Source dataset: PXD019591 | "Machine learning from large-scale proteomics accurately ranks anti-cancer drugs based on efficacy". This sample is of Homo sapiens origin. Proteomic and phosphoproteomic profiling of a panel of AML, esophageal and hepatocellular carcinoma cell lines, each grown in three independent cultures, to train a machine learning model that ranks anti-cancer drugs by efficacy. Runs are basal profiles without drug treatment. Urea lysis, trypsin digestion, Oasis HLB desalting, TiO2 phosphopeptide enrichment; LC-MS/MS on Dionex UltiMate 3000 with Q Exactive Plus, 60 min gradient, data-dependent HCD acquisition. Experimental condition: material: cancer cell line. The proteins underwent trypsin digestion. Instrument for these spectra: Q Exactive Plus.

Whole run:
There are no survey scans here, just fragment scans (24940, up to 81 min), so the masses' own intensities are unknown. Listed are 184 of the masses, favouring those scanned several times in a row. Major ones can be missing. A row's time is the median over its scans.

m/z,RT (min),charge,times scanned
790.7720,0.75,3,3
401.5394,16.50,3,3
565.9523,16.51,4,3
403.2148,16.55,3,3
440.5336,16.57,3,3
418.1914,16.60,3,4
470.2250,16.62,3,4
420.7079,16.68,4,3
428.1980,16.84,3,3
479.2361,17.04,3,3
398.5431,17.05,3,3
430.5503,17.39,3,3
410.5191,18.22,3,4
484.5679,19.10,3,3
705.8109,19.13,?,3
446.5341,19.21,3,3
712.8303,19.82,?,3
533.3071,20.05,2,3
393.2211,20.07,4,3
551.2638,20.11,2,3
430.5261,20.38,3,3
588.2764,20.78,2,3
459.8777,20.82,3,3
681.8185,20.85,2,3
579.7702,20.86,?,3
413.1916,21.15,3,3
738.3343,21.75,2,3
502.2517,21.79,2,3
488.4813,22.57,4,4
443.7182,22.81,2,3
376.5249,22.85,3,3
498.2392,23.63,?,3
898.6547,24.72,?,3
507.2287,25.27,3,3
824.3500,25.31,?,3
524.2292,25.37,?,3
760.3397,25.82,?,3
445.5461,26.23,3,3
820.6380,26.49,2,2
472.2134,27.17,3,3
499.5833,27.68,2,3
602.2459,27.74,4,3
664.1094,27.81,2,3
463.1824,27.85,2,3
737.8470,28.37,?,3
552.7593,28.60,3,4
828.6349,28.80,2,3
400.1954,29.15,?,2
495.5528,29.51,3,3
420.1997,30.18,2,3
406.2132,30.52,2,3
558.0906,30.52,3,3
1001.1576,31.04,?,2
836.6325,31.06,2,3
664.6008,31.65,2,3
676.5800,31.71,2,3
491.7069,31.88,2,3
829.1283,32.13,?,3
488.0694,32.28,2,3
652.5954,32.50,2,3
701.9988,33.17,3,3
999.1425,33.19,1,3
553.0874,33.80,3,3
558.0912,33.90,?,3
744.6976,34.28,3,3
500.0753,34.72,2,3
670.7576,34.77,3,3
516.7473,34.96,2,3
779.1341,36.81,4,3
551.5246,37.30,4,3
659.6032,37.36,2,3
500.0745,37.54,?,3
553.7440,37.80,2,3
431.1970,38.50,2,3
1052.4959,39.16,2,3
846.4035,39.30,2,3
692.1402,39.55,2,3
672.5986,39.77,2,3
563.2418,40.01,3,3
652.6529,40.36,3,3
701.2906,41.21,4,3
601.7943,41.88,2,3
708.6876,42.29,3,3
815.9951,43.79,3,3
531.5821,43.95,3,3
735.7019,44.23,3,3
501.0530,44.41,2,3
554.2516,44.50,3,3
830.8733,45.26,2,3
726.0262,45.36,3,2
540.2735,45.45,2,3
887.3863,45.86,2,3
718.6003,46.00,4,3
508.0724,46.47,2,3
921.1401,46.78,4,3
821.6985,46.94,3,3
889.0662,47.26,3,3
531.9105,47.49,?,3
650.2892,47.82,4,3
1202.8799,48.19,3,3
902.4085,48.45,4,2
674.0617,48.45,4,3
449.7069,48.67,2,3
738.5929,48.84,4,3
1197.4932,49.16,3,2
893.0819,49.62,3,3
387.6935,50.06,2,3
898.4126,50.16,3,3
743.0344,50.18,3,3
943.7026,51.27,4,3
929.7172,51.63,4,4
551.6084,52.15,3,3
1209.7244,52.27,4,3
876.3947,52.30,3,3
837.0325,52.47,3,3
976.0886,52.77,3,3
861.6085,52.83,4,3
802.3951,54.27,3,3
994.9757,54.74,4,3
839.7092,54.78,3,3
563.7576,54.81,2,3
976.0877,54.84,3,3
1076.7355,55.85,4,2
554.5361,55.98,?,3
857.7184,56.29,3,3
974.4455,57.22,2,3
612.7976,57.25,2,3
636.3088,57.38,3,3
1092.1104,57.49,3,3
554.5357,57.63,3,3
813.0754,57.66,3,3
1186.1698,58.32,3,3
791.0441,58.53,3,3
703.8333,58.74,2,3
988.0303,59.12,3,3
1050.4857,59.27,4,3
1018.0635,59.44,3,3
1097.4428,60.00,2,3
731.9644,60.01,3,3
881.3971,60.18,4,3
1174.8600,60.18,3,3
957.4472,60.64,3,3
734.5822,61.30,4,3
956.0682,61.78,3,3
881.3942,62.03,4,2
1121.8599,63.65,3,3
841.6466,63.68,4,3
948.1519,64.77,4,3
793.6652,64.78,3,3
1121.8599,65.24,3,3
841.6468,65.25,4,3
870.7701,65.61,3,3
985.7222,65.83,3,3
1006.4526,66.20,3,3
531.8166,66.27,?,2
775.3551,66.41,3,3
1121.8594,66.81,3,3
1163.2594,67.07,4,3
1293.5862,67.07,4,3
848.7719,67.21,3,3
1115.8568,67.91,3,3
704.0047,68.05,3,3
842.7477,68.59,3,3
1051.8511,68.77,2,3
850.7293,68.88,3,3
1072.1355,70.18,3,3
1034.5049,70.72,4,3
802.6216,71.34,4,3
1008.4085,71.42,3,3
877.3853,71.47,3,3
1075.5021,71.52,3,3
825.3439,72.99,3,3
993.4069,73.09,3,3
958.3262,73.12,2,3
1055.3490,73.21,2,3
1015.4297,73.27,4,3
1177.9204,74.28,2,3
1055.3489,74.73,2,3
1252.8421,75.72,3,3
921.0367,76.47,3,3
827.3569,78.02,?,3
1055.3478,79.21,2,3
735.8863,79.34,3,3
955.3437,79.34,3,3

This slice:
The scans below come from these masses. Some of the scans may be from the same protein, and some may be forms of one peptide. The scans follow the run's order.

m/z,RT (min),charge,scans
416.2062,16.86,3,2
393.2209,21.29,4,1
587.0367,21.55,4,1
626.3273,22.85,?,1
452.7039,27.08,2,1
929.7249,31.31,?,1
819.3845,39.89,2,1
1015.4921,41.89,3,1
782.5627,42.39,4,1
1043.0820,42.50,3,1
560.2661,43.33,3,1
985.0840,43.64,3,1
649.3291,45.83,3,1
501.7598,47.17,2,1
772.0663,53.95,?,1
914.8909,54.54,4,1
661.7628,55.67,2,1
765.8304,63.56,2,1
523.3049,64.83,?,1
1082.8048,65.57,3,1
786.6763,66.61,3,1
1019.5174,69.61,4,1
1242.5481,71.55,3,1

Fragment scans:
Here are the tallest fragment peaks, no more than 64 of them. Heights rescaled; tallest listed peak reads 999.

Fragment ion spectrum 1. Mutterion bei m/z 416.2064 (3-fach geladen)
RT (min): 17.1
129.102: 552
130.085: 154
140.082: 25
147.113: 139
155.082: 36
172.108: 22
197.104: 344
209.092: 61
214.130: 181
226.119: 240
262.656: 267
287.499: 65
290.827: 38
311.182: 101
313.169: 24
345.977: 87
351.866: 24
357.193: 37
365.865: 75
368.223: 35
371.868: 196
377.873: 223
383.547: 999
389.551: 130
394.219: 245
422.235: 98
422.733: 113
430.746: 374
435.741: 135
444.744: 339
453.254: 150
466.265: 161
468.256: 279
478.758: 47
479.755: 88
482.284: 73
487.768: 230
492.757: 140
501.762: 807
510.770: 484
Rank 1: GRPGRPPS[Phospho]TNK
Conf.: 0.90
Other candidates: GRPGRPPST[Phospho]NK (prob. 0.05)
From: Cohesin subunit SA-1 (STAG1, Q8WVM7)
Peak assignments, taking the likeliest candidate:
129.102: 552 y1-H2O
130.085: 154 y1-NH3
140.082: 25 ?
147.113: 139 y1
155.082: 36 internal-PG
172.108: 22 ?
197.104: 344 b2-NH3
209.092: 61 ?
214.130: 181 b2
226.119: 240 ?
262.656: 267 b5^2+
287.499: 65 ?
290.827: 38 ?
311.182: 101 b3
313.169: 24 y6-H3PO4^2+
345.977: 87 ?
351.866: 24 ?
357.193: 37 ?
365.865: 75 ?
368.223: 35 ?
371.868: 196 ?
377.873: 223 ?
383.547: 999 precursor-H3PO4^3+
389.551: 130 ?
394.219: 245 b8-H3PO4^2+
422.235: 98 ?
422.733: 113 ?
430.746: 374 ?
435.741: 135 ?
444.744: 339 b9-H3PO4^2+
453.254: 150 ?
466.265: 161 ?
468.256: 279 y9-H3PO4^2+
478.758: 47 ?
479.755: 88 ?
482.284: 73 ?
487.768: 230 ?
492.757: 140 ?
501.762: 807 b10-H3PO4^2+
510.770: 484 ?

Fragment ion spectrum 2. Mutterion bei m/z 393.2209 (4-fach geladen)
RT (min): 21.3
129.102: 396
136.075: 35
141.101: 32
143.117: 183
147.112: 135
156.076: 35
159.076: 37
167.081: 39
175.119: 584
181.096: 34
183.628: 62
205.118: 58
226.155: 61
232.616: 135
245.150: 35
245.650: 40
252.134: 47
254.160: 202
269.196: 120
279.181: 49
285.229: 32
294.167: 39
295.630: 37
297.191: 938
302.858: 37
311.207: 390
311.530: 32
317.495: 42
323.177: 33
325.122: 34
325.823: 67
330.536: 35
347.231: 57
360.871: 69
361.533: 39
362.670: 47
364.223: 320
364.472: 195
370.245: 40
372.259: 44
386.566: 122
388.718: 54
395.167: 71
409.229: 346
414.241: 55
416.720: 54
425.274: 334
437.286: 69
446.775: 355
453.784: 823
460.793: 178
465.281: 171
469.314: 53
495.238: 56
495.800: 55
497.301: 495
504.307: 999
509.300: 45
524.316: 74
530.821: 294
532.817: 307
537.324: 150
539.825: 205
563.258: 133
Rank 1: unidentified

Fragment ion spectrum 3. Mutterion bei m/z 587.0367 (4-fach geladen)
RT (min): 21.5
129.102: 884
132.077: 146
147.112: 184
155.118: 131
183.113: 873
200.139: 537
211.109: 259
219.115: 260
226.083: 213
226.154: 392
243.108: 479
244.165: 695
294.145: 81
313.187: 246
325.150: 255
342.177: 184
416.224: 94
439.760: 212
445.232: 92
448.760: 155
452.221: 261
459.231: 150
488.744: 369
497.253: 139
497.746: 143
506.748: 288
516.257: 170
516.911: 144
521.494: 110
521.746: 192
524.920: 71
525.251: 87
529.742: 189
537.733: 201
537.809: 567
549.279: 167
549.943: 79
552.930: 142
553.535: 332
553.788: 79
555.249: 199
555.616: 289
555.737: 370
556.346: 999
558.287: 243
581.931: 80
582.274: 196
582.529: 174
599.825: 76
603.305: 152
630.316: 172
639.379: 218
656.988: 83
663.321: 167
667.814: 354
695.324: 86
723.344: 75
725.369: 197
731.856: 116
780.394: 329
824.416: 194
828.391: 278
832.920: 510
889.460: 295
Rank 1: QVNQISGAHNTSDKQT[Phospho]PSKPK
Conf.: 0.70
Other candidates: QVNQISGAHNTS[Phospho]DKQTPSKPK (prob. 0.10); QVNQISGAHNT[Phospho]SDKQTPSKPK (prob. 0.05); QVNQIS[Phospho]GAHNTSDKQTPSKPK (prob. 0.05)
From: Denticleless protein homolog (DTL, Q9NZJ0)
Peak assignments, taking the likeliest candidate:
129.102: 884 y1-H2O
132.077: 146 ?
147.112: 184 y1
155.118: 131 ?
183.113: 873 ?
200.139: 537 a2
211.109: 259 b2-NH3
219.115: 260 ?
226.083: 213 ?
226.154: 392 y2-H2O
243.108: 479 internal-NQ
244.165: 695 y2
294.145: 81 ?
313.187: 246 internal-PSK
325.150: 255 b3-NH3
342.177: 184 b3
416.224: 94 ?
439.760: 212 ?
445.232: 92 ?
448.760: 155 ?
452.221: 261 b4-H2O
459.231: 150 b9-H2O^2+
488.744: 369 y8-NH3^2+
497.253: 139 y8^2+
497.746: 143 ?
506.748: 288 ?
516.257: 170 b10-H2O^2+
516.911: 144 ?
521.494: 110 ?
521.746: 192 ?
524.920: 71 ?
525.251: 87 b10^2+
529.742: 189 ?
537.733: 201 ?
537.809: 567 ?
549.279: 167 ?
549.943: 79 ?
552.930: 142 ?
553.535: 332 ?
553.788: 79 ?
555.249: 199 ?
555.616: 289 ?
555.737: 370 ?
556.346: 999 y5
558.287: 243 ?
581.931: 80 ?
582.274: 196 ?
582.529: 174 precursor-H2O^4+
599.825: 76 y11-H3PO4^2+
603.305: 152 ?
630.316: 172 ?
639.379: 218 y6-H3PO4
656.988: 83 ?
663.321: 167 ?
667.814: 354 b13-H2O^2+
695.324: 86 ?
723.344: 75 ?
725.369: 197 y13-H3PO4^2+
731.856: 116 b14-H2O^2+
780.394: 329 b8-H2O
824.416: 194 ?
828.391: 278 ?
832.920: 510 y16-H3PO4^2+
889.460: 295 y17-H3PO4^2+

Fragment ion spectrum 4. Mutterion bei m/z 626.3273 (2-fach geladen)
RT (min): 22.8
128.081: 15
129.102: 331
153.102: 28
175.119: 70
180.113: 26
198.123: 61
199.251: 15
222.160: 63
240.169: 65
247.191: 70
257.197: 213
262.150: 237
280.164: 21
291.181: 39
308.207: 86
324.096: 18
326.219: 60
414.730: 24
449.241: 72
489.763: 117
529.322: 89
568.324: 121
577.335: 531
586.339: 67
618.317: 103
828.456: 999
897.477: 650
Rank 1: KKS[Phospho]PIINESR
Conf.: 0.99
From: Serine/threonine-protein kinase PRP4 homolog (PRP4K, Q13523)
Peak assignments:
128.081: 15 ?
129.102: 331 ?
153.102: 28 ?
175.119: 70 y1
180.113: 26 ?
198.123: 61 ?
199.251: 15 ?
222.160: 63 ?
240.169: 65 b2-NH3
247.191: 70 ?
257.197: 213 b2
262.150: 237 y2
280.164: 21 ?
291.181: 39 ?
308.207: 86 ?
324.096: 18 ?
326.219: 60 b3-H3PO4
414.730: 24 y7^2+
449.241: 72 y8-H3PO4^2+
489.763: 117 ?
529.322: 89 ?
568.324: 121 ?
577.335: 531 precursor-H3PO4^2+
586.339: 67 ?
618.317: 103 y5
828.456: 999 y7
897.477: 650 y8-H3PO4

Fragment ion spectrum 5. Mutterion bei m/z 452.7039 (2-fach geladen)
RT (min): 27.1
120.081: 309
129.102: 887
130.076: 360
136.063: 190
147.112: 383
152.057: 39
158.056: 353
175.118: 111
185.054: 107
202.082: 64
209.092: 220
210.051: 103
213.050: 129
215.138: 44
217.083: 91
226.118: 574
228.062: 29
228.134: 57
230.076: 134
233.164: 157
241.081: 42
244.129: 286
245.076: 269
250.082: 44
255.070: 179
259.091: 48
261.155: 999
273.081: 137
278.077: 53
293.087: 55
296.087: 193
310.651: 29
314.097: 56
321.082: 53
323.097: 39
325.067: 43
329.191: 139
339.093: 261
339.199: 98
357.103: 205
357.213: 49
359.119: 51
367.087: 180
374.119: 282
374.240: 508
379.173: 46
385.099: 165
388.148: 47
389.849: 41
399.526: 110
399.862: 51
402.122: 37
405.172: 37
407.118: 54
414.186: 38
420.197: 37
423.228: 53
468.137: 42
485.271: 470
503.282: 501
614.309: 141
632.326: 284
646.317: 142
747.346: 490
Rank 1: [Carbamyl]-NDEELNK
Conf.: 0.90
From: Histone H2A type 1-B/E (H2AC4, P04908) (or a close relative)
Peak assignments:
120.081: 309 ?
129.102: 887 y1-H2O
130.076: 360 ?
136.063: 190 ?
147.112: 383 y1
152.057: 39 ?
158.056: 353 b1
175.118: 111 ?
185.054: 107 ?
202.082: 64 ?
209.092: 220 ?
210.051: 103 ?
213.050: 129 ?
215.138: 44 ?
217.083: 91 internal-DE-CO
226.118: 574 ?
228.062: 29 ?
228.134: 57 internal-LN
230.076: 134 ?
233.164: 157 ?
241.081: 42 internal-EE-H2O
244.129: 286 y2-NH3
245.076: 269 internal-DE
250.082: 44 ?
255.070: 179 b2-H2O
259.091: 48 internal-EE
261.155: 999 y2
273.081: 137 b2
278.077: 53 ?
293.087: 55 ?
296.087: 193 ?
310.651: 29 ?
314.097: 56 ?
321.082: 53 ?
323.097: 39 ?
325.067: 43 ?
329.191: 139 ?
339.093: 261 ?
339.199: 98 ?
357.103: 205 ?
357.213: 49 y3-NH3
359.119: 51 ?
367.087: 180 ?
374.119: 282 internal-DEE
374.240: 508 y3
379.173: 46 ?
385.099: 165 b3-NH3
388.148: 47 ?
389.849: 41 ?
399.526: 110 ?
399.862: 51 ?
402.122: 37 b3
405.172: 37 ?
407.118: 54 ?
414.186: 38 ?
420.197: 37 ?
423.228: 53 ?
468.137: 42 ?
485.271: 470 y4-H2O
503.282: 501 y4
614.309: 141 y5-H2O
632.326: 284 y5
646.317: 142 ?
747.346: 490 y6

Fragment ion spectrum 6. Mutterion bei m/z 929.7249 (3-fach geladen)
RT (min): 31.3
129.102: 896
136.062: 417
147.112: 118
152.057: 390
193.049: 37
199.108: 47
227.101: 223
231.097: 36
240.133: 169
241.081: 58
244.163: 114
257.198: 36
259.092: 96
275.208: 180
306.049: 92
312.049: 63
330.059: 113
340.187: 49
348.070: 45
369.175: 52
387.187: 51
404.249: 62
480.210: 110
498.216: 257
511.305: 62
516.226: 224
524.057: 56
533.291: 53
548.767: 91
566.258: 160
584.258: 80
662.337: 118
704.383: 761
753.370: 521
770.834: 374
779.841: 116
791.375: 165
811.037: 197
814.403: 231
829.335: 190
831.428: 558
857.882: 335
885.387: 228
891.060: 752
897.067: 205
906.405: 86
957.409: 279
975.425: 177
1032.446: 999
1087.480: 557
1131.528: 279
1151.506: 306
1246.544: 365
Rank 1: EEKESEDKPEIEDVGS[Phospho]DEEEEKK
Conf.: 0.99
From: Heat shock protein HSP 90-alpha (HSP90AA1, P07900)
Peak assignments:
129.102: 896 y1-H2O
136.062: 417 ?
147.112: 118 y1
152.057: 390 ?
193.049: 37 ?
199.108: 47 internal-PE-CO
227.101: 223 internal-PE
231.097: 36 a2
240.133: 169 ?
241.081: 58 b2-H2O
244.163: 114 ?
257.198: 36 y2-H2O
259.092: 96 b2
275.208: 180 y2
306.049: 92 ?
312.049: 63 ?
330.059: 113 ?
340.187: 49 internal-PEI
348.070: 45 ?
369.175: 52 b3-H2O
387.187: 51 b3
404.249: 62 y3
480.210: 110 ?
498.216: 257 b4-H2O
511.305: 62 ?
516.226: 224 b4
524.057: 56 ?
533.291: 53 y4
548.767: 91 ?
566.258: 160 y10-H3PO4^2+
584.258: 80 internal-PEIED
662.337: 118 y5
704.383: 761 ?
753.370: 521 ?
770.834: 374 b13-H2O^2+
779.841: 116 b13^2+
791.375: 165 y6
811.037: 197 ?
814.403: 231 ?
829.335: 190 ?
831.428: 558 ?
857.882: 335 b15^2+
885.387: 228 ?
891.060: 752 ?
897.067: 205 precursor-H3PO4^3+
906.405: 86 y7
957.409: 279 b8-H2O
975.425: 177 b8
1032.446: 999 y9-H3PO4
1087.480: 557 y19-H3PO4^2+
1131.528: 279 ?
1151.506: 306 ?
1246.544: 365 y11-H3PO4

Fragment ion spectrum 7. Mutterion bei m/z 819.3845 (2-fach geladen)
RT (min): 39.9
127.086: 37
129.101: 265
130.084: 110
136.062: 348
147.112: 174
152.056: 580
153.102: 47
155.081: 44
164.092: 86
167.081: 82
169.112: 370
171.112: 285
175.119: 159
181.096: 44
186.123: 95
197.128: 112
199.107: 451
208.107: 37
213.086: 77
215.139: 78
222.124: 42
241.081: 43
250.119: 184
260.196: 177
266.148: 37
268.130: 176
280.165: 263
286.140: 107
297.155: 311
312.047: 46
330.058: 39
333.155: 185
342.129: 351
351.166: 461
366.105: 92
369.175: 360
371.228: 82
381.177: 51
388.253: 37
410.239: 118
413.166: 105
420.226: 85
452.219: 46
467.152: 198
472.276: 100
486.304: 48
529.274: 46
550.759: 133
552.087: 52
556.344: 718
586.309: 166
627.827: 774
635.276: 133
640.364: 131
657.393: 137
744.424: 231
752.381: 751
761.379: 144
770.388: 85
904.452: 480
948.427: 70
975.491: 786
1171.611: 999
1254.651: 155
Rank 1: TPST[Phospho]PVAC[Carbamidomethyl]STPAQLK
Conf.: 0.95
From: ATPase family AAA domain-containing protein 2 (ATAD2, Q6PL18)
Peak assignments:
127.086: 37 ?
129.101: 265 y1-H2O
130.084: 110 y1-NH3
136.062: 348 ?
147.112: 174 y1
152.056: 580 ?
153.102: 47 ?
155.081: 44 ?
164.092: 86 ?
167.081: 82 ?
169.112: 370 ?
171.112: 285 a2
175.119: 159 ?
181.096: 44 b2-H2O
186.123: 95 ?
197.128: 112 internal-PV
199.107: 451 b2
208.107: 37 ?
213.086: 77 ?
215.139: 78 ?
222.124: 42 ?
241.081: 43 ?
250.119: 184 ?
260.196: 177 y2
266.148: 37 ?
268.130: 176 b3-H2O
280.165: 263 ?
286.140: 107 b3
297.155: 311 internal-PAQ
312.047: 46 ?
330.058: 39 ?
333.155: 185 ?
342.129: 351 ?
351.166: 461 ?
366.105: 92 internal-PST[Phospho]
369.175: 360 b4-H3PO4
371.228: 82 y3-NH3
381.177: 51 ?
388.253: 37 y3
410.239: 118 internal-PAQL
413.166: 105 ?
420.226: 85 ?
452.219: 46 ?
467.152: 198 b4
472.276: 100 ?
486.304: 48 ?
529.274: 46 y10-NH3^2+
550.759: 133 ?
552.087: 52 ?
556.344: 718 y5
586.309: 166 y11^2+
627.827: 774 y12-H3PO4^2+
635.276: 133 ?
640.364: 131 y6-NH3
657.393: 137 y6
744.424: 231 y7
752.381: 751 ?
761.379: 144 ?
770.388: 85 precursor-H3PO4^2+
904.452: 480 y8
948.427: 70 ?
975.491: 786 y9
1171.611: 999 y11
1254.651: 155 y12-H3PO4

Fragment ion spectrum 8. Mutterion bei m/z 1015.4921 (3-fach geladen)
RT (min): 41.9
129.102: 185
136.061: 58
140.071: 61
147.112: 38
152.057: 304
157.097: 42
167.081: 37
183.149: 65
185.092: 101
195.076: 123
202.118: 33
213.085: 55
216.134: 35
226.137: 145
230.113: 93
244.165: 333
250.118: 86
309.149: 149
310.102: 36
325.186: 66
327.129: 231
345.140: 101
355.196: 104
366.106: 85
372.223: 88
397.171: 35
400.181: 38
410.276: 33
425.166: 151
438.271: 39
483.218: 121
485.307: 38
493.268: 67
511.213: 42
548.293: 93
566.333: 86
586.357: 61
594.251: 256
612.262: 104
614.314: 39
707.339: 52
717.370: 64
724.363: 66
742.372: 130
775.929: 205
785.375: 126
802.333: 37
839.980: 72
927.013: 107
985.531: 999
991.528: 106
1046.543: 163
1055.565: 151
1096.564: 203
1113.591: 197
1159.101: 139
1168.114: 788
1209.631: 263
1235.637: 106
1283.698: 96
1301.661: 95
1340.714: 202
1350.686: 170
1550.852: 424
Rank 1: QTDPST[Phospho]PQQESSKPLGGIQPSSQTIQPK
Conf.: 0.90
Other candidates: QTDPS[Phospho]TPQQESSKPLGGIQPSSQTIQPK (prob. 0.05)
From: Cyclin-dependent kinase 13 (CDK13, Q14004)
Peak assignments, taking the likeliest candidate:
129.102: 185 y1-H2O
136.061: 58 ?
140.071: 61 ?
147.112: 38 y1
152.057: 304 ?
157.097: 42 internal-PS-CO
167.081: 37 internal-PS-H2O
183.149: 65 ?
185.092: 101 internal-PS
195.076: 123 ?
202.118: 33 a2
213.085: 55 b2-NH3
216.134: 35 internal-SK
226.137: 145 ?
230.113: 93 b2
244.165: 333 y2
250.118: 86 ?
309.149: 149 ?
310.102: 36 ?
325.186: 66 internal-PLGG
327.129: 231 b3-H2O
345.140: 101 b3
355.196: 104 y3-NH3
366.106: 85 internal-PST[Phospho]
372.223: 88 y3
397.171: 35 ?
400.181: 38 internal-QPSS
410.276: 33 ?
425.166: 151 b4-NH3
438.271: 39 internal-PLGGI
483.218: 121 internal-PQQE
485.307: 38 y4
493.268: 67 y9^2+
511.213: 42 b5-H2O
548.293: 93 y10-H2O^2+
566.333: 86 internal-PLGGIQ
586.357: 61 y5
594.251: 256 ?
612.262: 104 b6-H3PO4
614.314: 39 internal-PSSQTI
707.339: 52 ?
717.370: 64 ?
724.363: 66 ?
742.372: 130 ?
775.929: 205 y15^2+
785.375: 126 ?
802.333: 37 ?
839.980: 72 y16^2+
927.013: 107 y18^2+
985.531: 999 y9
991.528: 106 y19^2+
1046.543: 163 y20-H2O^2+
1055.565: 151 y20^2+
1096.564: 203 y10-NH3
1113.591: 197 y10
1159.101: 139 y22-H2O^2+
1168.114: 788 y22^2+
1209.631: 263 ?
1235.637: 106 ?
1283.698: 96 y12
1301.661: 95 ?
1340.714: 202 y13
1350.686: 170 ?
1550.852: 424 y15

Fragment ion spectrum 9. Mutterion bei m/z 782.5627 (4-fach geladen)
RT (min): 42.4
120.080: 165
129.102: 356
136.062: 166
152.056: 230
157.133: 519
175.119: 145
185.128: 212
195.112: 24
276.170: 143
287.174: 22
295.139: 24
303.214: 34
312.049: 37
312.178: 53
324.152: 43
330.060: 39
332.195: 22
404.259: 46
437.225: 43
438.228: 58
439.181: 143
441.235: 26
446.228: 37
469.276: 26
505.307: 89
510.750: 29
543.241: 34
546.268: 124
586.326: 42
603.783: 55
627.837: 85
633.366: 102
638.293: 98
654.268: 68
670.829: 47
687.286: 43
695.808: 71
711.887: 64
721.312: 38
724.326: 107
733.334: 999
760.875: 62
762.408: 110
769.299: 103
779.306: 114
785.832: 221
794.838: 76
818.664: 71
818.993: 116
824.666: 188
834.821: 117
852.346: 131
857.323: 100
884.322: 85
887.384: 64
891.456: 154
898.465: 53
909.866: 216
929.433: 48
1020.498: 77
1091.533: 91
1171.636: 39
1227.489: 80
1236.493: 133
Rank 1: ALFKPPEDSQDDES[Phospho]DS[Phospho]DAEEEQTTKR
Conf.: 0.90
Other candidates: ALFKPPEDS[Phospho]QDDESDS[Phospho]DAEEEQTTKR (prob. 0.10)
From: THO complex subunit 5 (THOC5, Q13769)
Peak assignments, taking the likeliest candidate:
120.080: 165 F immonium
129.102: 356 ?
136.062: 166 ?
152.056: 230 ?
157.133: 519 a2
175.119: 145 y1
185.128: 212 b2
195.112: 24 ?
276.170: 143 ?
287.174: 22 ?
295.139: 24 ?
303.214: 34 y2
312.049: 37 ?
312.178: 53 ?
324.152: 43 internal-PPE
330.060: 39 ?
332.195: 22 b3
404.259: 46 y3
437.225: 43 y7-H2O^2+
438.228: 58 ?
439.181: 143 internal-PPED
441.235: 26 ?
446.228: 37 y7^2+
469.276: 26 ?
505.307: 89 y4
510.750: 29 y8^2+
543.241: 34 ?
546.268: 124 y9^2+
586.326: 42 ?
603.783: 55 y10^2+
627.837: 85 ?
633.366: 102 y5
638.293: 98 y11-H3PO4^2+
654.268: 68 internal-PPEDSQ
670.829: 47 ?
687.286: 43 y11^2+
695.808: 71 y12-H3PO4^2+
711.887: 64 ?
721.312: 38 ?
724.326: 107 ?
733.334: 999 ?
760.875: 62 ?
762.408: 110 y6
769.299: 103 ?
779.306: 114 y13-H3PO4^2+
785.832: 221 ?
794.838: 76 ?
818.664: 71 ?
818.993: 116 ?
824.666: 188 ?
834.821: 117 ?
852.346: 131 ?
857.323: 100 ?
884.322: 85 ?
887.384: 64 ?
891.456: 154 y7
898.465: 53 b8
909.866: 216 ?
929.433: 48 ?
1020.498: 77 y8
1091.533: 91 y9
1171.636: 39 ?
1227.489: 80 ?
1236.493: 133 ?

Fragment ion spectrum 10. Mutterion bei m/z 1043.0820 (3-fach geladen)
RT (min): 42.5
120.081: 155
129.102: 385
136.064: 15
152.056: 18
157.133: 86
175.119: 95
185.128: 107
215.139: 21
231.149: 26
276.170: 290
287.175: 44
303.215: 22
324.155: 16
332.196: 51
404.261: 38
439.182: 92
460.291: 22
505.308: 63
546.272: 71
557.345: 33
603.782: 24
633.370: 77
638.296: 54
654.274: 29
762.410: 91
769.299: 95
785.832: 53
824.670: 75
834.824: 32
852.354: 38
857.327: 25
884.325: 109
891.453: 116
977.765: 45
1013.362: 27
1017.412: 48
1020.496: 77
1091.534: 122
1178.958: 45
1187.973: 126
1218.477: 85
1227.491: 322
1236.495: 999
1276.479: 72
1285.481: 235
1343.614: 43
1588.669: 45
The same neutral mass as scan 9, at another charge and at about the same time. Shared peaks include scan 9's y4, y5, y6, y7, y8, y9, y9^2+ and y10^2+.
Rank 1: ALFKPPEDSQDDES[Phospho]DS[Phospho]DAEEEQTTKR
Conf.: 0.90
Other candidates: ALFKPPEDS[Phospho]QDDESDS[Phospho]DAEEEQTTKR (prob. 0.10)
From: THO complex subunit 5 (THOC5, Q13769)
Peak assignments, taking the likeliest candidate:
120.081: 155 F immonium
129.102: 385 ?
136.064: 15 ?
152.056: 18 ?
157.133: 86 a2
175.119: 95 y1
185.128: 107 b2
215.139: 21 ?
231.149: 26 ?
276.170: 290 ?
287.175: 44 ?
303.215: 22 y2
324.155: 16 internal-PPE
332.196: 51 b3
404.261: 38 y3
439.182: 92 internal-PPED
460.291: 22 b4
505.308: 63 y4
546.272: 71 y9^2+
557.345: 33 b5
603.782: 24 y10^2+
633.370: 77 y5
638.296: 54 y11-H3PO4^2+
654.274: 29 internal-PPEDSQ
762.410: 91 y6
769.299: 95 ?
785.832: 53 ?
824.670: 75 ?
834.824: 32 ?
852.354: 38 ?
857.327: 25 ?
884.325: 109 ?
891.453: 116 y7
977.765: 45 ?
1013.362: 27 ?
1017.412: 48 ?
1020.496: 77 y8
1091.534: 122 y9
1178.958: 45 ?
1187.973: 126 ?
1218.477: 85 ?
1227.491: 322 ?
1236.495: 999 ?
1276.479: 72 ?
1285.481: 235 y22-H3PO4^2+
1343.614: 43 b12
1588.669: 45 ?

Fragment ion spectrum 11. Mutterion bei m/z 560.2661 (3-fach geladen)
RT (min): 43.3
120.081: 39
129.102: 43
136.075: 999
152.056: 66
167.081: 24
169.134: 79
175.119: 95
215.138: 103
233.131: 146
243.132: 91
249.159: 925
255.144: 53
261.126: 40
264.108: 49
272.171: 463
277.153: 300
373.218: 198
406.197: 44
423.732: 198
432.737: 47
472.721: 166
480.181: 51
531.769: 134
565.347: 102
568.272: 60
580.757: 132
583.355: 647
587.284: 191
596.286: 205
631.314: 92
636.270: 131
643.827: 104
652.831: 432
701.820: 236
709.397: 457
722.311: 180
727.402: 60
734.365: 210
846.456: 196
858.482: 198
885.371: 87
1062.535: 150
Rank 1: IYLESEHGS[Phospho]PLTPR
Conf.: 0.99
From: BCL11 transcription factor A (BCL11A, Q9H165)
Peak assignments:
120.081: 39 ?
129.102: 43 ?
136.075: 999 Y immonium
152.056: 66 ?
167.081: 24 ?
169.134: 79 ?
175.119: 95 y1
215.138: 103 internal-LT
233.131: 146 ?
243.132: 91 internal-LE
249.159: 925 a2
255.144: 53 y2-NH3
261.126: 40 ?
264.108: 49 ?
272.171: 463 y2
277.153: 300 b2
373.218: 198 y3
406.197: 44 internal-YLE
423.732: 198 y8-H3PO4^2+
432.737: 47 ?
472.721: 166 y8^2+
480.181: 51 ?
531.769: 134 y10-H3PO4^2+
565.347: 102 y5-H2O
568.272: 60 ?
580.757: 132 y10^2+
583.355: 647 y5
587.284: 191 ?
596.286: 205 y11-H3PO4^2+
631.314: 92 ?
636.270: 131 y11-H2O^2+
643.827: 104 ?
652.831: 432 y12-H3PO4^2+
701.820: 236 y12^2+
709.397: 457 y7-H3PO4
722.311: 180 ?
727.402: 60 ?
734.365: 210 y13-H3PO4^2+
846.456: 196 y8-H3PO4
858.482: 198 ?
885.371: 87 ?
1062.535: 150 y10-H3PO4

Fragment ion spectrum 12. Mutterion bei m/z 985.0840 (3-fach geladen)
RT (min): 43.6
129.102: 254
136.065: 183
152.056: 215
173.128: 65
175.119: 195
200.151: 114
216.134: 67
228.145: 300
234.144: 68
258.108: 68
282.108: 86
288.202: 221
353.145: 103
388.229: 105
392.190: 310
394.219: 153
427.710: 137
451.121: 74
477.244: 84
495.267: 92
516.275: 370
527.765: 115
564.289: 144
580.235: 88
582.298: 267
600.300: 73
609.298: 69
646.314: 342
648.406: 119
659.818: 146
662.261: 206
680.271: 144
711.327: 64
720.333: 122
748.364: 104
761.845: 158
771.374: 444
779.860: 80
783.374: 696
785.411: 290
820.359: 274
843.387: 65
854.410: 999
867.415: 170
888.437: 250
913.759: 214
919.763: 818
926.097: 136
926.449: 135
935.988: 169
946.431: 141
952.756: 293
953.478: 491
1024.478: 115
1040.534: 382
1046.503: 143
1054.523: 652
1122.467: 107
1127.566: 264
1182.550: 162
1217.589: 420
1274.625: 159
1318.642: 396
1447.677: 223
Rank 1: RAPS[Phospho]TSPS[Phospho]FEGTQETYTVAHEENVR
Conf.: 0.55
Other candidates: RAPSTS[Phospho]PS[Phospho]FEGTQETYTVAHEENVR (prob. 0.30)
From: MAPK regulated corepressor interacting protein 2 (MCRIP2, Q9BUT9)
Peak assignments, taking the likeliest candidate:
129.102: 254 ?
136.065: 183 ?
152.056: 215 ?
173.128: 65 ?
175.119: 195 y1
200.151: 114 a2
216.134: 67 ?
228.145: 300 b2
234.144: 68 ?
258.108: 68 internal-QE
282.108: 86 ?
288.202: 221 ?
353.145: 103 ?
388.229: 105 y3
392.190: 310 y6^2+
394.219: 153 b4-H3PO4
427.710: 137 y7^2+
451.121: 74 ?
477.244: 84 y8^2+
495.267: 92 b5-H3PO4
516.275: 370 ?
527.765: 115 y9^2+
564.289: 144 ?
580.235: 88 ?
582.298: 267 b6-H3PO4
600.300: 73 ?
609.298: 69 y10^2+
646.314: 342 y5
648.406: 119 ?
659.818: 146 y11^2+
662.261: 206 b6-H2O
680.271: 144 b6
711.327: 64 ?
720.333: 122 ?
748.364: 104 ?
761.845: 158 ?
771.374: 444 ?
779.860: 80 y13-NH3^2+
783.374: 696 y6
785.411: 290 ?
820.359: 274 ?
843.387: 65 ?
854.410: 999 y7
867.415: 170 ?
888.437: 250 ?
913.759: 214 ?
919.763: 818 ?
926.097: 136 ?
926.449: 135 ?
935.988: 169 ?
946.431: 141 ?
952.756: 293 ?
953.478: 491 y8
1024.478: 115 ?
1040.534: 382 ?
1046.503: 143 ?
1054.523: 652 y9
1122.467: 107 b10-H3PO4
1127.566: 264 ?
1182.550: 162 ?
1217.589: 420 y10
1274.625: 159 ?
1318.642: 396 y11
1447.677: 223 y12

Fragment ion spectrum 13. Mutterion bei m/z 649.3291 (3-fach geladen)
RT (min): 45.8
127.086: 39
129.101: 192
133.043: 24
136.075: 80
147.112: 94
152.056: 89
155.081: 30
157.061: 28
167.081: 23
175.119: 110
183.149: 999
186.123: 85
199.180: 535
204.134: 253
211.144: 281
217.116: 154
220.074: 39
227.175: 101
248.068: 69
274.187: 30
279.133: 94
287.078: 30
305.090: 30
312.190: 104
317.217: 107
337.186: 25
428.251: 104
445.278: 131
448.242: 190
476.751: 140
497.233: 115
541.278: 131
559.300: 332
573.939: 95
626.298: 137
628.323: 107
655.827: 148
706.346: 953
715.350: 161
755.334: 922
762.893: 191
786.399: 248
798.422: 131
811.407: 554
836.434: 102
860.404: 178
Rank 1: LIPITGGNARS[Phospho]PEDQLGK
Conf.: 0.98
From: Protein TASOR (TASOR, Q9UK61)
Peak assignments:
127.086: 39 ?
129.101: 192 y1-H2O
133.043: 24 ?
136.075: 80 ?
147.112: 94 y1
152.056: 89 ?
155.081: 30 ?
157.061: 28 ?
167.081: 23 ?
175.119: 110 ?
183.149: 999 internal-IP-CO
186.123: 85 y2-H2O
199.180: 535 a2
204.134: 253 y2
211.144: 281 internal-IP
217.116: 154 ?
220.074: 39 ?
227.175: 101 b2
248.068: 69 ?
274.187: 30 ?
279.133: 94 ?
287.078: 30 ?
305.090: 30 ?
312.190: 104 internal-PIT
317.217: 107 y3
337.186: 25 ?
428.251: 104 y4-NH3
445.278: 131 y4
448.242: 190 ?
476.751: 140 ?
497.233: 115 ?
541.278: 131 ?
559.300: 332 ?
573.939: 95 y16^3+
626.298: 137 ?
628.323: 107 ?
655.827: 148 y13-H3PO4^2+
706.346: 953 y14-H3PO4^2+
715.350: 161 ?
755.334: 922 y14^2+
762.893: 191 y15-H3PO4^2+
786.399: 248 y7
798.422: 131 ?
811.407: 554 ?
836.434: 102 ?
860.404: 178 y16^2+

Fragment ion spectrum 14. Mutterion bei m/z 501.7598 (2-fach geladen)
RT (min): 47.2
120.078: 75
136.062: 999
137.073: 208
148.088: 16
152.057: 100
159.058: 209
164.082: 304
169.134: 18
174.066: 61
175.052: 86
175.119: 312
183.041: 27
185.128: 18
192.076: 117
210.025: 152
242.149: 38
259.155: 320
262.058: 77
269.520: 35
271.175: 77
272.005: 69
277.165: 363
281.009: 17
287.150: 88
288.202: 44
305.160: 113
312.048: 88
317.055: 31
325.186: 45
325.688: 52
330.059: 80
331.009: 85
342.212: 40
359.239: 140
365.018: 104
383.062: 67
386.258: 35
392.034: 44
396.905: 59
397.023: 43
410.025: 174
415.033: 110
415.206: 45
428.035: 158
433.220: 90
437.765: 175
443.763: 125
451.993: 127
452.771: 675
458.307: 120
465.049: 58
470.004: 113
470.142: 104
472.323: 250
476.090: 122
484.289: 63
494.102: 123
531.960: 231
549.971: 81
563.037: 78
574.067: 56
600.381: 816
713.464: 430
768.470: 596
Rank 1: unknown

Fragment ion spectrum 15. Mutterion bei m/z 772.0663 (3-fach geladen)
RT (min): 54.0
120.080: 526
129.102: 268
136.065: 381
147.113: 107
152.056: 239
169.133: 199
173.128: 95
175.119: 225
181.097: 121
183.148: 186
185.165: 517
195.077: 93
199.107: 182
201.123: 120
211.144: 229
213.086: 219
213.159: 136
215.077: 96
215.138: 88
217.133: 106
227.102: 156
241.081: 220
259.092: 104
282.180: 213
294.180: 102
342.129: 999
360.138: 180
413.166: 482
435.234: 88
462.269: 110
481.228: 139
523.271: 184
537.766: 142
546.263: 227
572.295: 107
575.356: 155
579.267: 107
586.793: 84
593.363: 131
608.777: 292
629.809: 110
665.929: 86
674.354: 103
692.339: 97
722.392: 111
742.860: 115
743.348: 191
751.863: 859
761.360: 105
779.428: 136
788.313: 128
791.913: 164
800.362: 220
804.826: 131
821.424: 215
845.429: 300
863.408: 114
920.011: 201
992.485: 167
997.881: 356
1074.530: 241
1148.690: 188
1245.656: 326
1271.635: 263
Rank 1: EPDLRLENVQKFPSPEM[Oxidation]IR
Conf.: 0.90
From: Secretogranin-2 (SCG2, P13521)
Peak assignments:
120.080: 526 F immonium
129.102: 268 ?
136.065: 381 ?
147.113: 107 ?
152.056: 239 ?
169.133: 199 ?
173.128: 95 ?
175.119: 225 y1
181.097: 121 ?
183.148: 186 ?
185.165: 517 ?
195.077: 93 ?
199.107: 182 a2
201.123: 120 ?
211.144: 229 ?
213.086: 219 ?
213.159: 136 ?
215.077: 96 ?
215.138: 88 ?
217.133: 106 ?
227.102: 156 b2
241.081: 220 ?
259.092: 104 ?
282.180: 213 ?
294.180: 102 ?
342.129: 999 b3
360.138: 180 ?
413.166: 482 ?
435.234: 88 y3
462.269: 110 ?
481.228: 139 ?
523.271: 184 ?
537.766: 142 ?
546.263: 227 y4-H2O
572.295: 107 ?
575.356: 155 ?
579.267: 107 ?
586.793: 84 ?
593.363: 131 ?
608.777: 292 ?
629.809: 110 ?
665.929: 86 ?
674.354: 103 y11^2+
692.339: 97 ?
722.392: 111 ?
742.860: 115 ?
743.348: 191 ?
751.863: 859 ?
761.360: 105 ?
779.428: 136 ?
788.313: 128 ?
791.913: 164 ?
800.362: 220 ?
804.826: 131 ?
821.424: 215 ?
845.429: 300 y7
863.408: 114 ?
920.011: 201 ?
992.485: 167 y8
997.881: 356 ?
1074.530: 241 ?
1148.690: 188 ?
1245.656: 326 ?
1271.635: 263 ?

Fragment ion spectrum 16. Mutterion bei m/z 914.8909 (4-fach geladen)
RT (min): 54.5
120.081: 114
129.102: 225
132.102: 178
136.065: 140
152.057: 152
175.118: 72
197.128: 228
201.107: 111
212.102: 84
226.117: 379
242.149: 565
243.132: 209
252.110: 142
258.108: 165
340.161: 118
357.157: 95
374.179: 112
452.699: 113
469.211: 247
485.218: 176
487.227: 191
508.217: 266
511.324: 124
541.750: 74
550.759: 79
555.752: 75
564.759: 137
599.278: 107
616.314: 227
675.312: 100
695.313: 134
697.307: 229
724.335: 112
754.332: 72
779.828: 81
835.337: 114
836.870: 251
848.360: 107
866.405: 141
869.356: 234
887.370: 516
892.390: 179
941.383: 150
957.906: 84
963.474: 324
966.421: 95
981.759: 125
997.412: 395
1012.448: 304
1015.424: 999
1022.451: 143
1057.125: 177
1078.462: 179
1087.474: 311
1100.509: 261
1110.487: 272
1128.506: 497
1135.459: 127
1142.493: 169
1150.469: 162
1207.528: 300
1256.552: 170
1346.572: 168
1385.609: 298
Rank 1: ENSRPMGDQIQEPESEHGS[Phospho]EPDFLHNPQMQI
Conf.: 0.70
Other candidates: ENSRPMGDQIQEPES[Phospho]EHGSEPDFLHNPQMQI (prob. 0.20)
From: Cohesin subunit SA-1 (STAG1, Q8WVM7)
Peak assignments, taking the likeliest candidate:
120.081: 114 F immonium
129.102: 225 ?
132.102: 178 y1
136.065: 140 ?
152.057: 152 ?
175.118: 72 ?
197.128: 228 ?
201.107: 111 ?
212.102: 84 internal-NP
226.117: 379 internal-PQ
242.149: 565 y2-H2O
243.132: 209 y2-NH3
252.110: 142 internal-HN
258.108: 165 internal-QE
340.161: 118 internal-NPQ
357.157: 95 internal-PQM
374.179: 112 y3-NH3
452.699: 113 ?
469.211: 247 b4-H2O
485.218: 176 internal-PQMQ
487.227: 191 b4
508.217: 266 b9^2+
511.324: 124 ?
541.750: 74 ?
550.759: 79 ?
555.752: 75 b10-H2O^2+
564.759: 137 b10^2+
599.278: 107 y5-NH3
616.314: 227 y5
675.312: 100 ?
695.313: 134 ?
697.307: 229 b6-H2O
724.335: 112 ?
754.332: 72 b7-H2O
779.828: 81 ?
835.337: 114 ?
836.870: 251 ?
848.360: 107 ?
866.405: 141 y15-H3PO4^2+
869.356: 234 b8-H2O
887.370: 516 b8
892.390: 179 ?
941.383: 150 ?
957.906: 84 ?
963.474: 324 y8-NH3
966.421: 95 ?
981.759: 125 ?
997.412: 395 b9-H2O
1012.448: 304 ?
1015.424: 999 b9
1022.451: 143 ?
1057.125: 177 ?
1078.462: 179 ?
1087.474: 311 y19-H3PO4^2+
1100.509: 261 a10
1110.487: 272 b10-H2O
1128.506: 497 b10
1135.459: 127 ?
1142.493: 169 ?
1150.469: 162 ?
1207.528: 300 ?
1256.552: 170 b11
1346.572: 168 b24-H3PO4^2+
1385.609: 298 b12

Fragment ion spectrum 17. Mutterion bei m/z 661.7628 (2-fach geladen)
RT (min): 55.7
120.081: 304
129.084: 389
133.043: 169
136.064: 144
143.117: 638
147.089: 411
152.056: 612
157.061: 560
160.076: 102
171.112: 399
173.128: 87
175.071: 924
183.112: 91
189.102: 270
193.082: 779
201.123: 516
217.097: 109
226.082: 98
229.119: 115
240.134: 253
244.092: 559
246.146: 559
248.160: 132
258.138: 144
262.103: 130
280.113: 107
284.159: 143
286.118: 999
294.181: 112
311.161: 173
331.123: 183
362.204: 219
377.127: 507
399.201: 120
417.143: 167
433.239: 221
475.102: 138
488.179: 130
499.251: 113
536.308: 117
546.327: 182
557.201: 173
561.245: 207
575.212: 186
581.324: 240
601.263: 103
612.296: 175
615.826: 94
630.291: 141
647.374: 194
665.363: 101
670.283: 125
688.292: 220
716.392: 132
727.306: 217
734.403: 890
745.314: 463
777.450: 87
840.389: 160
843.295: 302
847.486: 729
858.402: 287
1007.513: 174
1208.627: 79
Rank 1: GLSAS[Phospho]TMDLSSSS
Conf.: 0.40
Other candidates: GLS[Phospho]ASTMDLSSSS (prob. 0.30); GLSAST[Phospho]MDLSSSS (prob. 0.25)
From: Kinesin light chain 4 (KLC4, Q9NSK0)
Peak assignments, taking the likeliest candidate:
120.081: 304 ?
129.084: 389 ?
133.043: 169 ?
136.064: 144 ?
143.117: 638 a2
147.089: 411 ?
152.056: 612 ?
157.061: 560 ?
160.076: 102 ?
171.112: 399 b2
173.128: 87 ?
175.071: 924 y2-H2O
183.112: 91 ?
189.102: 270 ?
193.082: 779 y2
201.123: 516 ?
217.097: 109 ?
226.082: 98 ?
229.119: 115 ?
240.134: 253 b3-H2O
244.092: 559 ?
246.146: 559 ?
248.160: 132 ?
258.138: 144 ?
262.103: 130 y3-H2O
280.113: 107 y3
284.159: 143 ?
286.118: 999 ?
294.181: 112 ?
311.161: 173 ?
331.123: 183 ?
362.204: 219 ?
377.127: 507 ?
399.201: 120 ?
417.143: 167 ?
433.239: 221 ?
475.102: 138 ?
488.179: 130 ?
499.251: 113 b6-H3PO4
536.308: 117 ?
546.327: 182 ?
557.201: 173 ?
561.245: 207 ?
575.212: 186 ?
581.324: 240 ?
601.263: 103 ?
612.296: 175 ?
615.826: 94 ?
630.291: 141 b7-H3PO4
647.374: 194 ?
665.363: 101 ?
670.283: 125 ?
688.292: 220 ?
716.392: 132 ?
727.306: 217 ?
734.403: 890 ?
745.314: 463 b8-H3PO4
777.450: 87 ?
840.389: 160 ?
843.295: 302 b8
847.486: 729 ?
858.402: 287 b9-H3PO4
1007.513: 174 ?
1208.627: 79 ?

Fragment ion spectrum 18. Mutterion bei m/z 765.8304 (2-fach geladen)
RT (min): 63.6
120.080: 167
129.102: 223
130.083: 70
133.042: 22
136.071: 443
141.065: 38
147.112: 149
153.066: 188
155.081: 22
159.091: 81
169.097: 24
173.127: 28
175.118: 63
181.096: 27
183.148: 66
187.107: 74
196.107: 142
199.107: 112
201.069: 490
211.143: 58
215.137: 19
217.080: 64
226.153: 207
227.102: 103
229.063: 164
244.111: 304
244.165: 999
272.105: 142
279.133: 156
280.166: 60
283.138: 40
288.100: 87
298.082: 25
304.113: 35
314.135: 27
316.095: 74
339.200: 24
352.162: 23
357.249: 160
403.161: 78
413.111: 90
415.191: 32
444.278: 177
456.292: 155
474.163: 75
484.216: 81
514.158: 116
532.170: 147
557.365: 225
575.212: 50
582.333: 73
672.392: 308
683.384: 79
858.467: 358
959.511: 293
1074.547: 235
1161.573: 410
Rank 1: AS[Phospho]MSDTWDLSLPK
Conf.: 0.98
From: Centrosomal protein of 192 kDa (CEP192, Q8TEP8)
Peak assignments:
120.080: 167 ?
129.102: 223 y1-H2O
130.083: 70 ?
133.042: 22 ?
136.071: 443 ?
141.065: 38 b2-H3PO4
147.112: 149 y1
153.066: 188 ?
155.081: 22 ?
159.091: 81 W immonium
169.097: 24 ?
173.127: 28 ?
175.118: 63 ?
181.096: 27 ?
183.148: 66 internal-LP-CO
187.107: 74 ?
196.107: 142 ?
199.107: 112 ?
201.069: 490 ?
211.143: 58 internal-LP
215.137: 19 ?
217.080: 64 internal-DT
226.153: 207 y2-H2O
227.102: 103 ?
229.063: 164 ?
244.111: 304 ?
244.165: 999 y2
272.105: 142 b3-H3PO4
279.133: 156 ?
280.166: 60 ?
283.138: 40 ?
288.100: 87 ?
298.082: 25 ?
304.113: 35 internal-SDT
314.135: 27 ?
316.095: 74 ?
339.200: 24 ?
352.162: 23 ?
357.249: 160 y3
403.161: 78 internal-DTW
413.111: 90 ?
415.191: 32 ?
444.278: 177 y4
456.292: 155 ?
474.163: 75 b5-H3PO4
484.216: 81 ?
514.158: 116 ?
532.170: 147 ?
557.365: 225 y5
575.212: 50 b6-H3PO4
582.333: 73 ?
672.392: 308 y6
683.384: 79 ?
858.467: 358 y7
959.511: 293 y8
1074.547: 235 y9
1161.573: 410 y10

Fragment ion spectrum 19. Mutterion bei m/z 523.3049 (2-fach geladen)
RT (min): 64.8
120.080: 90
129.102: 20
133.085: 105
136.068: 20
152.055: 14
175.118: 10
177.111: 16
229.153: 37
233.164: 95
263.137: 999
Rank 1: unidentified

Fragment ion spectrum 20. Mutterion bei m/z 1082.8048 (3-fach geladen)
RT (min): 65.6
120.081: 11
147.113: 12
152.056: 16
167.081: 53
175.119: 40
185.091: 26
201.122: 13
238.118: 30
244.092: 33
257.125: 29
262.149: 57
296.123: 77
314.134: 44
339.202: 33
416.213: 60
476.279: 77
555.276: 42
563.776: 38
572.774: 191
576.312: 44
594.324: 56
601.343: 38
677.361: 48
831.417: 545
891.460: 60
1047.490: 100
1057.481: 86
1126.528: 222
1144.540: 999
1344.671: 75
Rank 1: ATT[Phospho]PQLTDVS[Phospho]EDLDQQSLPSEPEETLSR
Conf.: 0.35
Other candidates: ATT[Phospho]PQLT[Phospho]DVSEDLDQQSLPSEPEETLSR (prob. 0.15); ATT[Phospho]PQLTDVSEDLDQQS[Phospho]LPSEPEETLSR (prob. 0.15); AT[Phospho]TPQLTDVS[Phospho]EDLDQQSLPSEPEETLSR (prob. 0.10)
From: Reticulophagy regulator 2 (RETREG2, Q8NC44), if the peptide is right
Peak assignments, taking the likeliest candidate:
120.081: 11 ?
147.113: 12 ?
152.056: 16 ?
167.081: 53 internal-PS-H2O
175.119: 40 y1
185.091: 26 internal-PS
201.122: 13 internal-SL
238.118: 30 ?
244.092: 33 internal-DQ
257.125: 29 internal-QQ
262.149: 57 y2
296.123: 77 internal-PSE-H2O
314.134: 44 internal-PSE
339.202: 33 internal-PQL
416.213: 60 y7^2+
476.279: 77 y4
555.276: 42 internal-PQLTD
563.776: 38 y10-H2O^2+
572.774: 191 y10^2+
576.312: 44 ?
594.324: 56 b6-H3PO4
601.343: 38 ?
677.361: 48 ?
831.417: 545 y7
891.460: 60 ?
1047.490: 100 y9
1057.481: 86 ?
1126.528: 222 y10-H2O
1144.540: 999 y10
1344.671: 75 y12

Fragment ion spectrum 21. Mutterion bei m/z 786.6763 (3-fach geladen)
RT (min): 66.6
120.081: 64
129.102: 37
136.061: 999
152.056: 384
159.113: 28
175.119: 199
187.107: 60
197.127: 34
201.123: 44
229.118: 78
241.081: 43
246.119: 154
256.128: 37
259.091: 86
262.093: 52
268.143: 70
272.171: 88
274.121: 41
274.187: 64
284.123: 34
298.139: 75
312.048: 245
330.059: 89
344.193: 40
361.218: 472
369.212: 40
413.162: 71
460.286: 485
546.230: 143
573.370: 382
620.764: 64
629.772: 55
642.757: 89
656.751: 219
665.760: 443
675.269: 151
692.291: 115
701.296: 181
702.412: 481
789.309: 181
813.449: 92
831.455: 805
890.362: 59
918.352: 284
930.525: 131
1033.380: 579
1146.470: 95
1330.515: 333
Rank 1: [Gln->pyro-Glu]-QRYDENEDLS[Phospho]DVEEIVSVR
Conf.: 0.99
From: Lysine-specific demethylase 2B (KDM2B, Q8NHM5)
Peak assignments:
120.081: 64 ?
129.102: 37 ?
136.061: 999 ?
152.056: 384 ?
159.113: 28 internal-VS-CO
175.119: 199 y1
187.107: 60 internal-VS
197.127: 34 ?
201.123: 44 internal-DL-CO
229.118: 78 internal-DL
241.081: 43 internal-EE-H2O
246.119: 154 ?
256.128: 37 ?
259.091: 86 internal-EE
262.093: 52 ?
268.143: 70 b2
272.171: 88 ?
274.121: 41 ?
274.187: 64 y2
284.123: 34 ?
298.139: 75 ?
312.048: 245 ?
330.059: 89 ?
344.193: 40 y3-NH3
361.218: 472 y3
369.212: 40 ?
413.162: 71 ?
460.286: 485 y4
546.230: 143 b4
573.370: 382 y5
620.764: 64 ?
629.772: 55 ?
642.757: 89 ?
656.751: 219 ?
665.760: 443 b11-H3PO4^2+
675.269: 151 b5
692.291: 115 ?
701.296: 181 ?
702.412: 481 y6
789.309: 181 b6
813.449: 92 y7-H2O
831.455: 805 y7
890.362: 59 a7
918.352: 284 b7
930.525: 131 y8
1033.380: 579 b8
1146.470: 95 b9
1330.515: 333 b11-H3PO4

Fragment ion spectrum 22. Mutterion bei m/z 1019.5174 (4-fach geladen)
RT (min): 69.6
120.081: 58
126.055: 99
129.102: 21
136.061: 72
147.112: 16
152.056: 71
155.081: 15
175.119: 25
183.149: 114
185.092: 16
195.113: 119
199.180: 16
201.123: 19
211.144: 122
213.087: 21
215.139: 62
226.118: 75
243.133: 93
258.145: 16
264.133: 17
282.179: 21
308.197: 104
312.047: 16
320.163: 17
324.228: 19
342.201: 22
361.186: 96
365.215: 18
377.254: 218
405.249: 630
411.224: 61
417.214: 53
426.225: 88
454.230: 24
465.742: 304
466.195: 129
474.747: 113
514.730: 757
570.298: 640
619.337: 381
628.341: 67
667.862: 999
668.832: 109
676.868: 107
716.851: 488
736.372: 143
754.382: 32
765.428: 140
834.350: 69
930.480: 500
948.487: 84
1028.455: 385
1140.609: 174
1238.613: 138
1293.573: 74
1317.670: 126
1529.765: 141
Rank 1: LEVSVDGLTLSPDPEERPGAEGAPLLPPPLPPPS[Phospho]PPGSGR
Conf.: 0.90
From: Golgi resident protein GCP60 (ACBD3, Q9H3P7)
Peak assignments:
120.081: 58 ?
126.055: 99 ?
129.102: 21 ?
136.061: 72 ?
147.112: 16 ?
152.056: 71 ?
155.081: 15 internal-PG
175.119: 25 y1
183.149: 114 internal-PL-CO
185.092: 16 internal-SP
195.113: 119 internal-PP
199.180: 16 ?
201.123: 19 internal-LS
211.144: 122 internal-PL
213.087: 21 internal-PD
215.139: 62 a2
226.118: 75 internal-PGA
243.133: 93 b2
258.145: 16 ?
264.133: 17 ?
282.179: 21 internal-APL
308.197: 104 internal-LPP
312.047: 16 ?
320.163: 17 y7-H3PO4^2+
324.228: 19 internal-PLL
342.201: 22 b3
361.186: 96 ?
365.215: 18 ?
377.254: 218 ?
405.249: 630 internal-LPPP
411.224: 61 b4-H2O
417.214: 53 y9-H3PO4^2+
426.225: 88 ?
454.230: 24 ?
465.742: 304 y10-H3PO4^2+
466.195: 129 ?
474.747: 113 ?
514.730: 757 y10^2+
570.298: 640 y6
619.337: 381 y13-H3PO4^2+
628.341: 67 ?
667.862: 999 y14-H3PO4^2+
668.832: 109 ?
676.868: 107 ?
716.851: 488 y14^2+
736.372: 143 y8-H3PO4
754.382: 32 ?
765.428: 140 ?
834.350: 69 y8
930.480: 500 y10-H3PO4
948.487: 84 ?
1028.455: 385 y10
1140.609: 174 y12-H3PO4
1238.613: 138 ?
1293.573: 74 ?
1317.670: 126 y26-H2O^2+
1529.765: 141 ?

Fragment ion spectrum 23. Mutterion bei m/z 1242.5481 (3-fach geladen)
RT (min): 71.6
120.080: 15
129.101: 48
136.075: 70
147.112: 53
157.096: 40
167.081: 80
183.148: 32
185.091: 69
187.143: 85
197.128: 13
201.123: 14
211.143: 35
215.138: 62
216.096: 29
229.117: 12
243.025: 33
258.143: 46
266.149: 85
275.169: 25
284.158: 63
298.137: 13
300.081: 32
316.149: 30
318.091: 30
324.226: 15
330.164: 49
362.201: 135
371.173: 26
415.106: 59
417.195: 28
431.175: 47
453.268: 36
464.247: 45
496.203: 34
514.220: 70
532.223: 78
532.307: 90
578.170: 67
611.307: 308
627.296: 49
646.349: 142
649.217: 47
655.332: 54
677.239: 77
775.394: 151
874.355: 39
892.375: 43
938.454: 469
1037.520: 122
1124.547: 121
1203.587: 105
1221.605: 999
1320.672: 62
Rank 1: TLDSDISC[Carbamidomethyl]PLLESDLAYS[Phospho]DDDVPSVYENGLSQK
Conf.: 0.55
Other candidates: TLDSDISC[Carbamidomethyl]PLLES[Phospho]DLAYSDDDVPSVYENGLSQK (prob. 0.30); TLDSDISC[Carbamidomethyl]PLLESDLAY[Phospho]SDDDVPSVYENGLSQK (prob. 0.10)
From: ATPase family AAA domain-containing protein 2 (ATAD2, Q6PL18)
Peak assignments, taking the likeliest candidate:
120.080: 15 ?
129.101: 48 y1-H2O
136.075: 70 Y immonium
147.112: 53 y1
157.096: 40 internal-PS-CO
167.081: 80 internal-PS-H2O
183.148: 32 internal-PL-CO
185.091: 69 internal-PS
187.143: 85 a2
197.128: 13 b2-H2O
201.123: 14 internal-IS
211.143: 35 internal-PL
215.138: 62 b2
216.096: 29 internal-SQ
229.117: 12 internal-LD
243.025: 33 ?
258.143: 46 y2-NH3
266.149: 85 internal-VPS-H2O
275.169: 25 y2
284.158: 63 internal-VPS
298.137: 13 internal-LDS-H2O
300.081: 32 internal-DSD-H2O
316.149: 30 internal-LDS
318.091: 30 internal-DSD
324.226: 15 internal-PLL
330.164: 49 b3
362.201: 135 y3
371.173: 26 internal-C[Carbamidomethyl]PL
415.106: 59 ?
417.195: 28 b4
431.175: 47 internal-LDSD
453.268: 36 internal-PLLE
464.247: 45 ?
496.203: 34 ?
514.220: 70 ?
532.223: 78 b5
532.307: 90 y5
578.170: 67 ?
611.307: 308 y11^2+
627.296: 49 b6-H2O
646.349: 142 y6
649.217: 47 ?
655.332: 54 internal-PLLESD
677.239: 77 ?
775.394: 151 y7
874.355: 39 b8-H2O
892.375: 43 b8
938.454: 469 y8
1037.520: 122 y9
1124.547: 121 y10
1203.587: 105 y11-H2O
1221.605: 999 y11
1320.672: 62 y12

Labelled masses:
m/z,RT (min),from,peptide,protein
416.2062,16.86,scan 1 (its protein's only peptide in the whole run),GRPGRPPS[Phospho]TNK (site uncertain),STAG1 (rests on one peptide)
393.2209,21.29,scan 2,unassigned,-
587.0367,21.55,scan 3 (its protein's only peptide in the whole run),QVNQISGAHNTSDKQT[Phospho]PSKPK (site uncertain),DTL (rests on one peptide)
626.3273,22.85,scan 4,KKS[Phospho]PIINESR,PRP4K
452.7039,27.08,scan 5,[Carbamyl]-NDEELNK,H2AC4 (or a close relative)
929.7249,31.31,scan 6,EEKESEDKPEIEDVGS[Phospho]DEEEEKK,HSP90AA1
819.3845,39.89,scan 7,TPST[Phospho]PVAC[Carbamidomethyl]STPAQLK,ATAD2
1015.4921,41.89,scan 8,QTDPST[Phospho]PQQESSKPLGGIQPSSQTIQPK (site uncertain),CDK13
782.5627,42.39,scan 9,ALFKPPEDSQDDES[Phospho]DS[Phospho]DAEEEQTTKR (site uncertain),THOC5
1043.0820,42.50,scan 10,ALFKPPEDSQDDES[Phospho]DS[Phospho]DAEEEQTTKR (site uncertain),THOC5
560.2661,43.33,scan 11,IYLESEHGS[Phospho]PLTPR,BCL11A
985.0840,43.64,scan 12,RAPS[Phospho]TSPS[Phospho]FEGTQETYTVAHEENVR (site uncertain),MCRIP2
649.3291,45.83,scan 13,LIPITGGNARS[Phospho]PEDQLGK,TASOR
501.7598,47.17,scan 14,unassigned,-
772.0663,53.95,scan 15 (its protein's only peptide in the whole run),EPDLRLENVQKFPSPEM[Oxidation]IR,SCG2 (rests on one peptide)
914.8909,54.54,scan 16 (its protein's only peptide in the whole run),ENSRPMGDQIQEPESEHGS[Phospho]EPDFLHNPQMQI (site uncertain),STAG1 (rests on one peptide)
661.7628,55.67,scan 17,GLSAS[Phospho]TMDLSSSS (site uncertain),KLC4
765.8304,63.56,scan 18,AS[Phospho]MSDTWDLSLPK,CEP192
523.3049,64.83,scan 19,unassigned,-
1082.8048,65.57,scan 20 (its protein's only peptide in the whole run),ATT[Phospho]PQLTDVS[Phospho]EDLDQQSLPSEPEETLSR (only a guess),"RETREG2, if the peptide is right (rests on one peptide)"
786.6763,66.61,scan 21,[Gln->pyro-Glu]-QRYDENEDLS[Phospho]DVEEIVSVR,KDM2B
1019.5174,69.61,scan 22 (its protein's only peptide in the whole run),LEVSVDGLTLSPDPEERPGAEGAPLLPPPLPPPS[Phospho]PPGSGR,ACBD3 (rests on one peptide)
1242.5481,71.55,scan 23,TLDSDISC[Carbamidomethyl]PLLESDLAYS[Phospho]DDDVPSVYENGLSQK (site uncertain),ATAD2

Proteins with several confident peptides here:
- Scans 1 and 16: 2 peptides of Cohesin subunit SA-1 (STAG1, Q8WVM7). These scans cover residues 38-48 and 1124-1154 of its 1258 residues.
- Scans 7 and 23: 2 peptides of ATPase family AAA domain-containing protein 2 (ATAD2, Q6PL18). These scans cover residues 734-766 and 1149-1163 of its 1390 residues.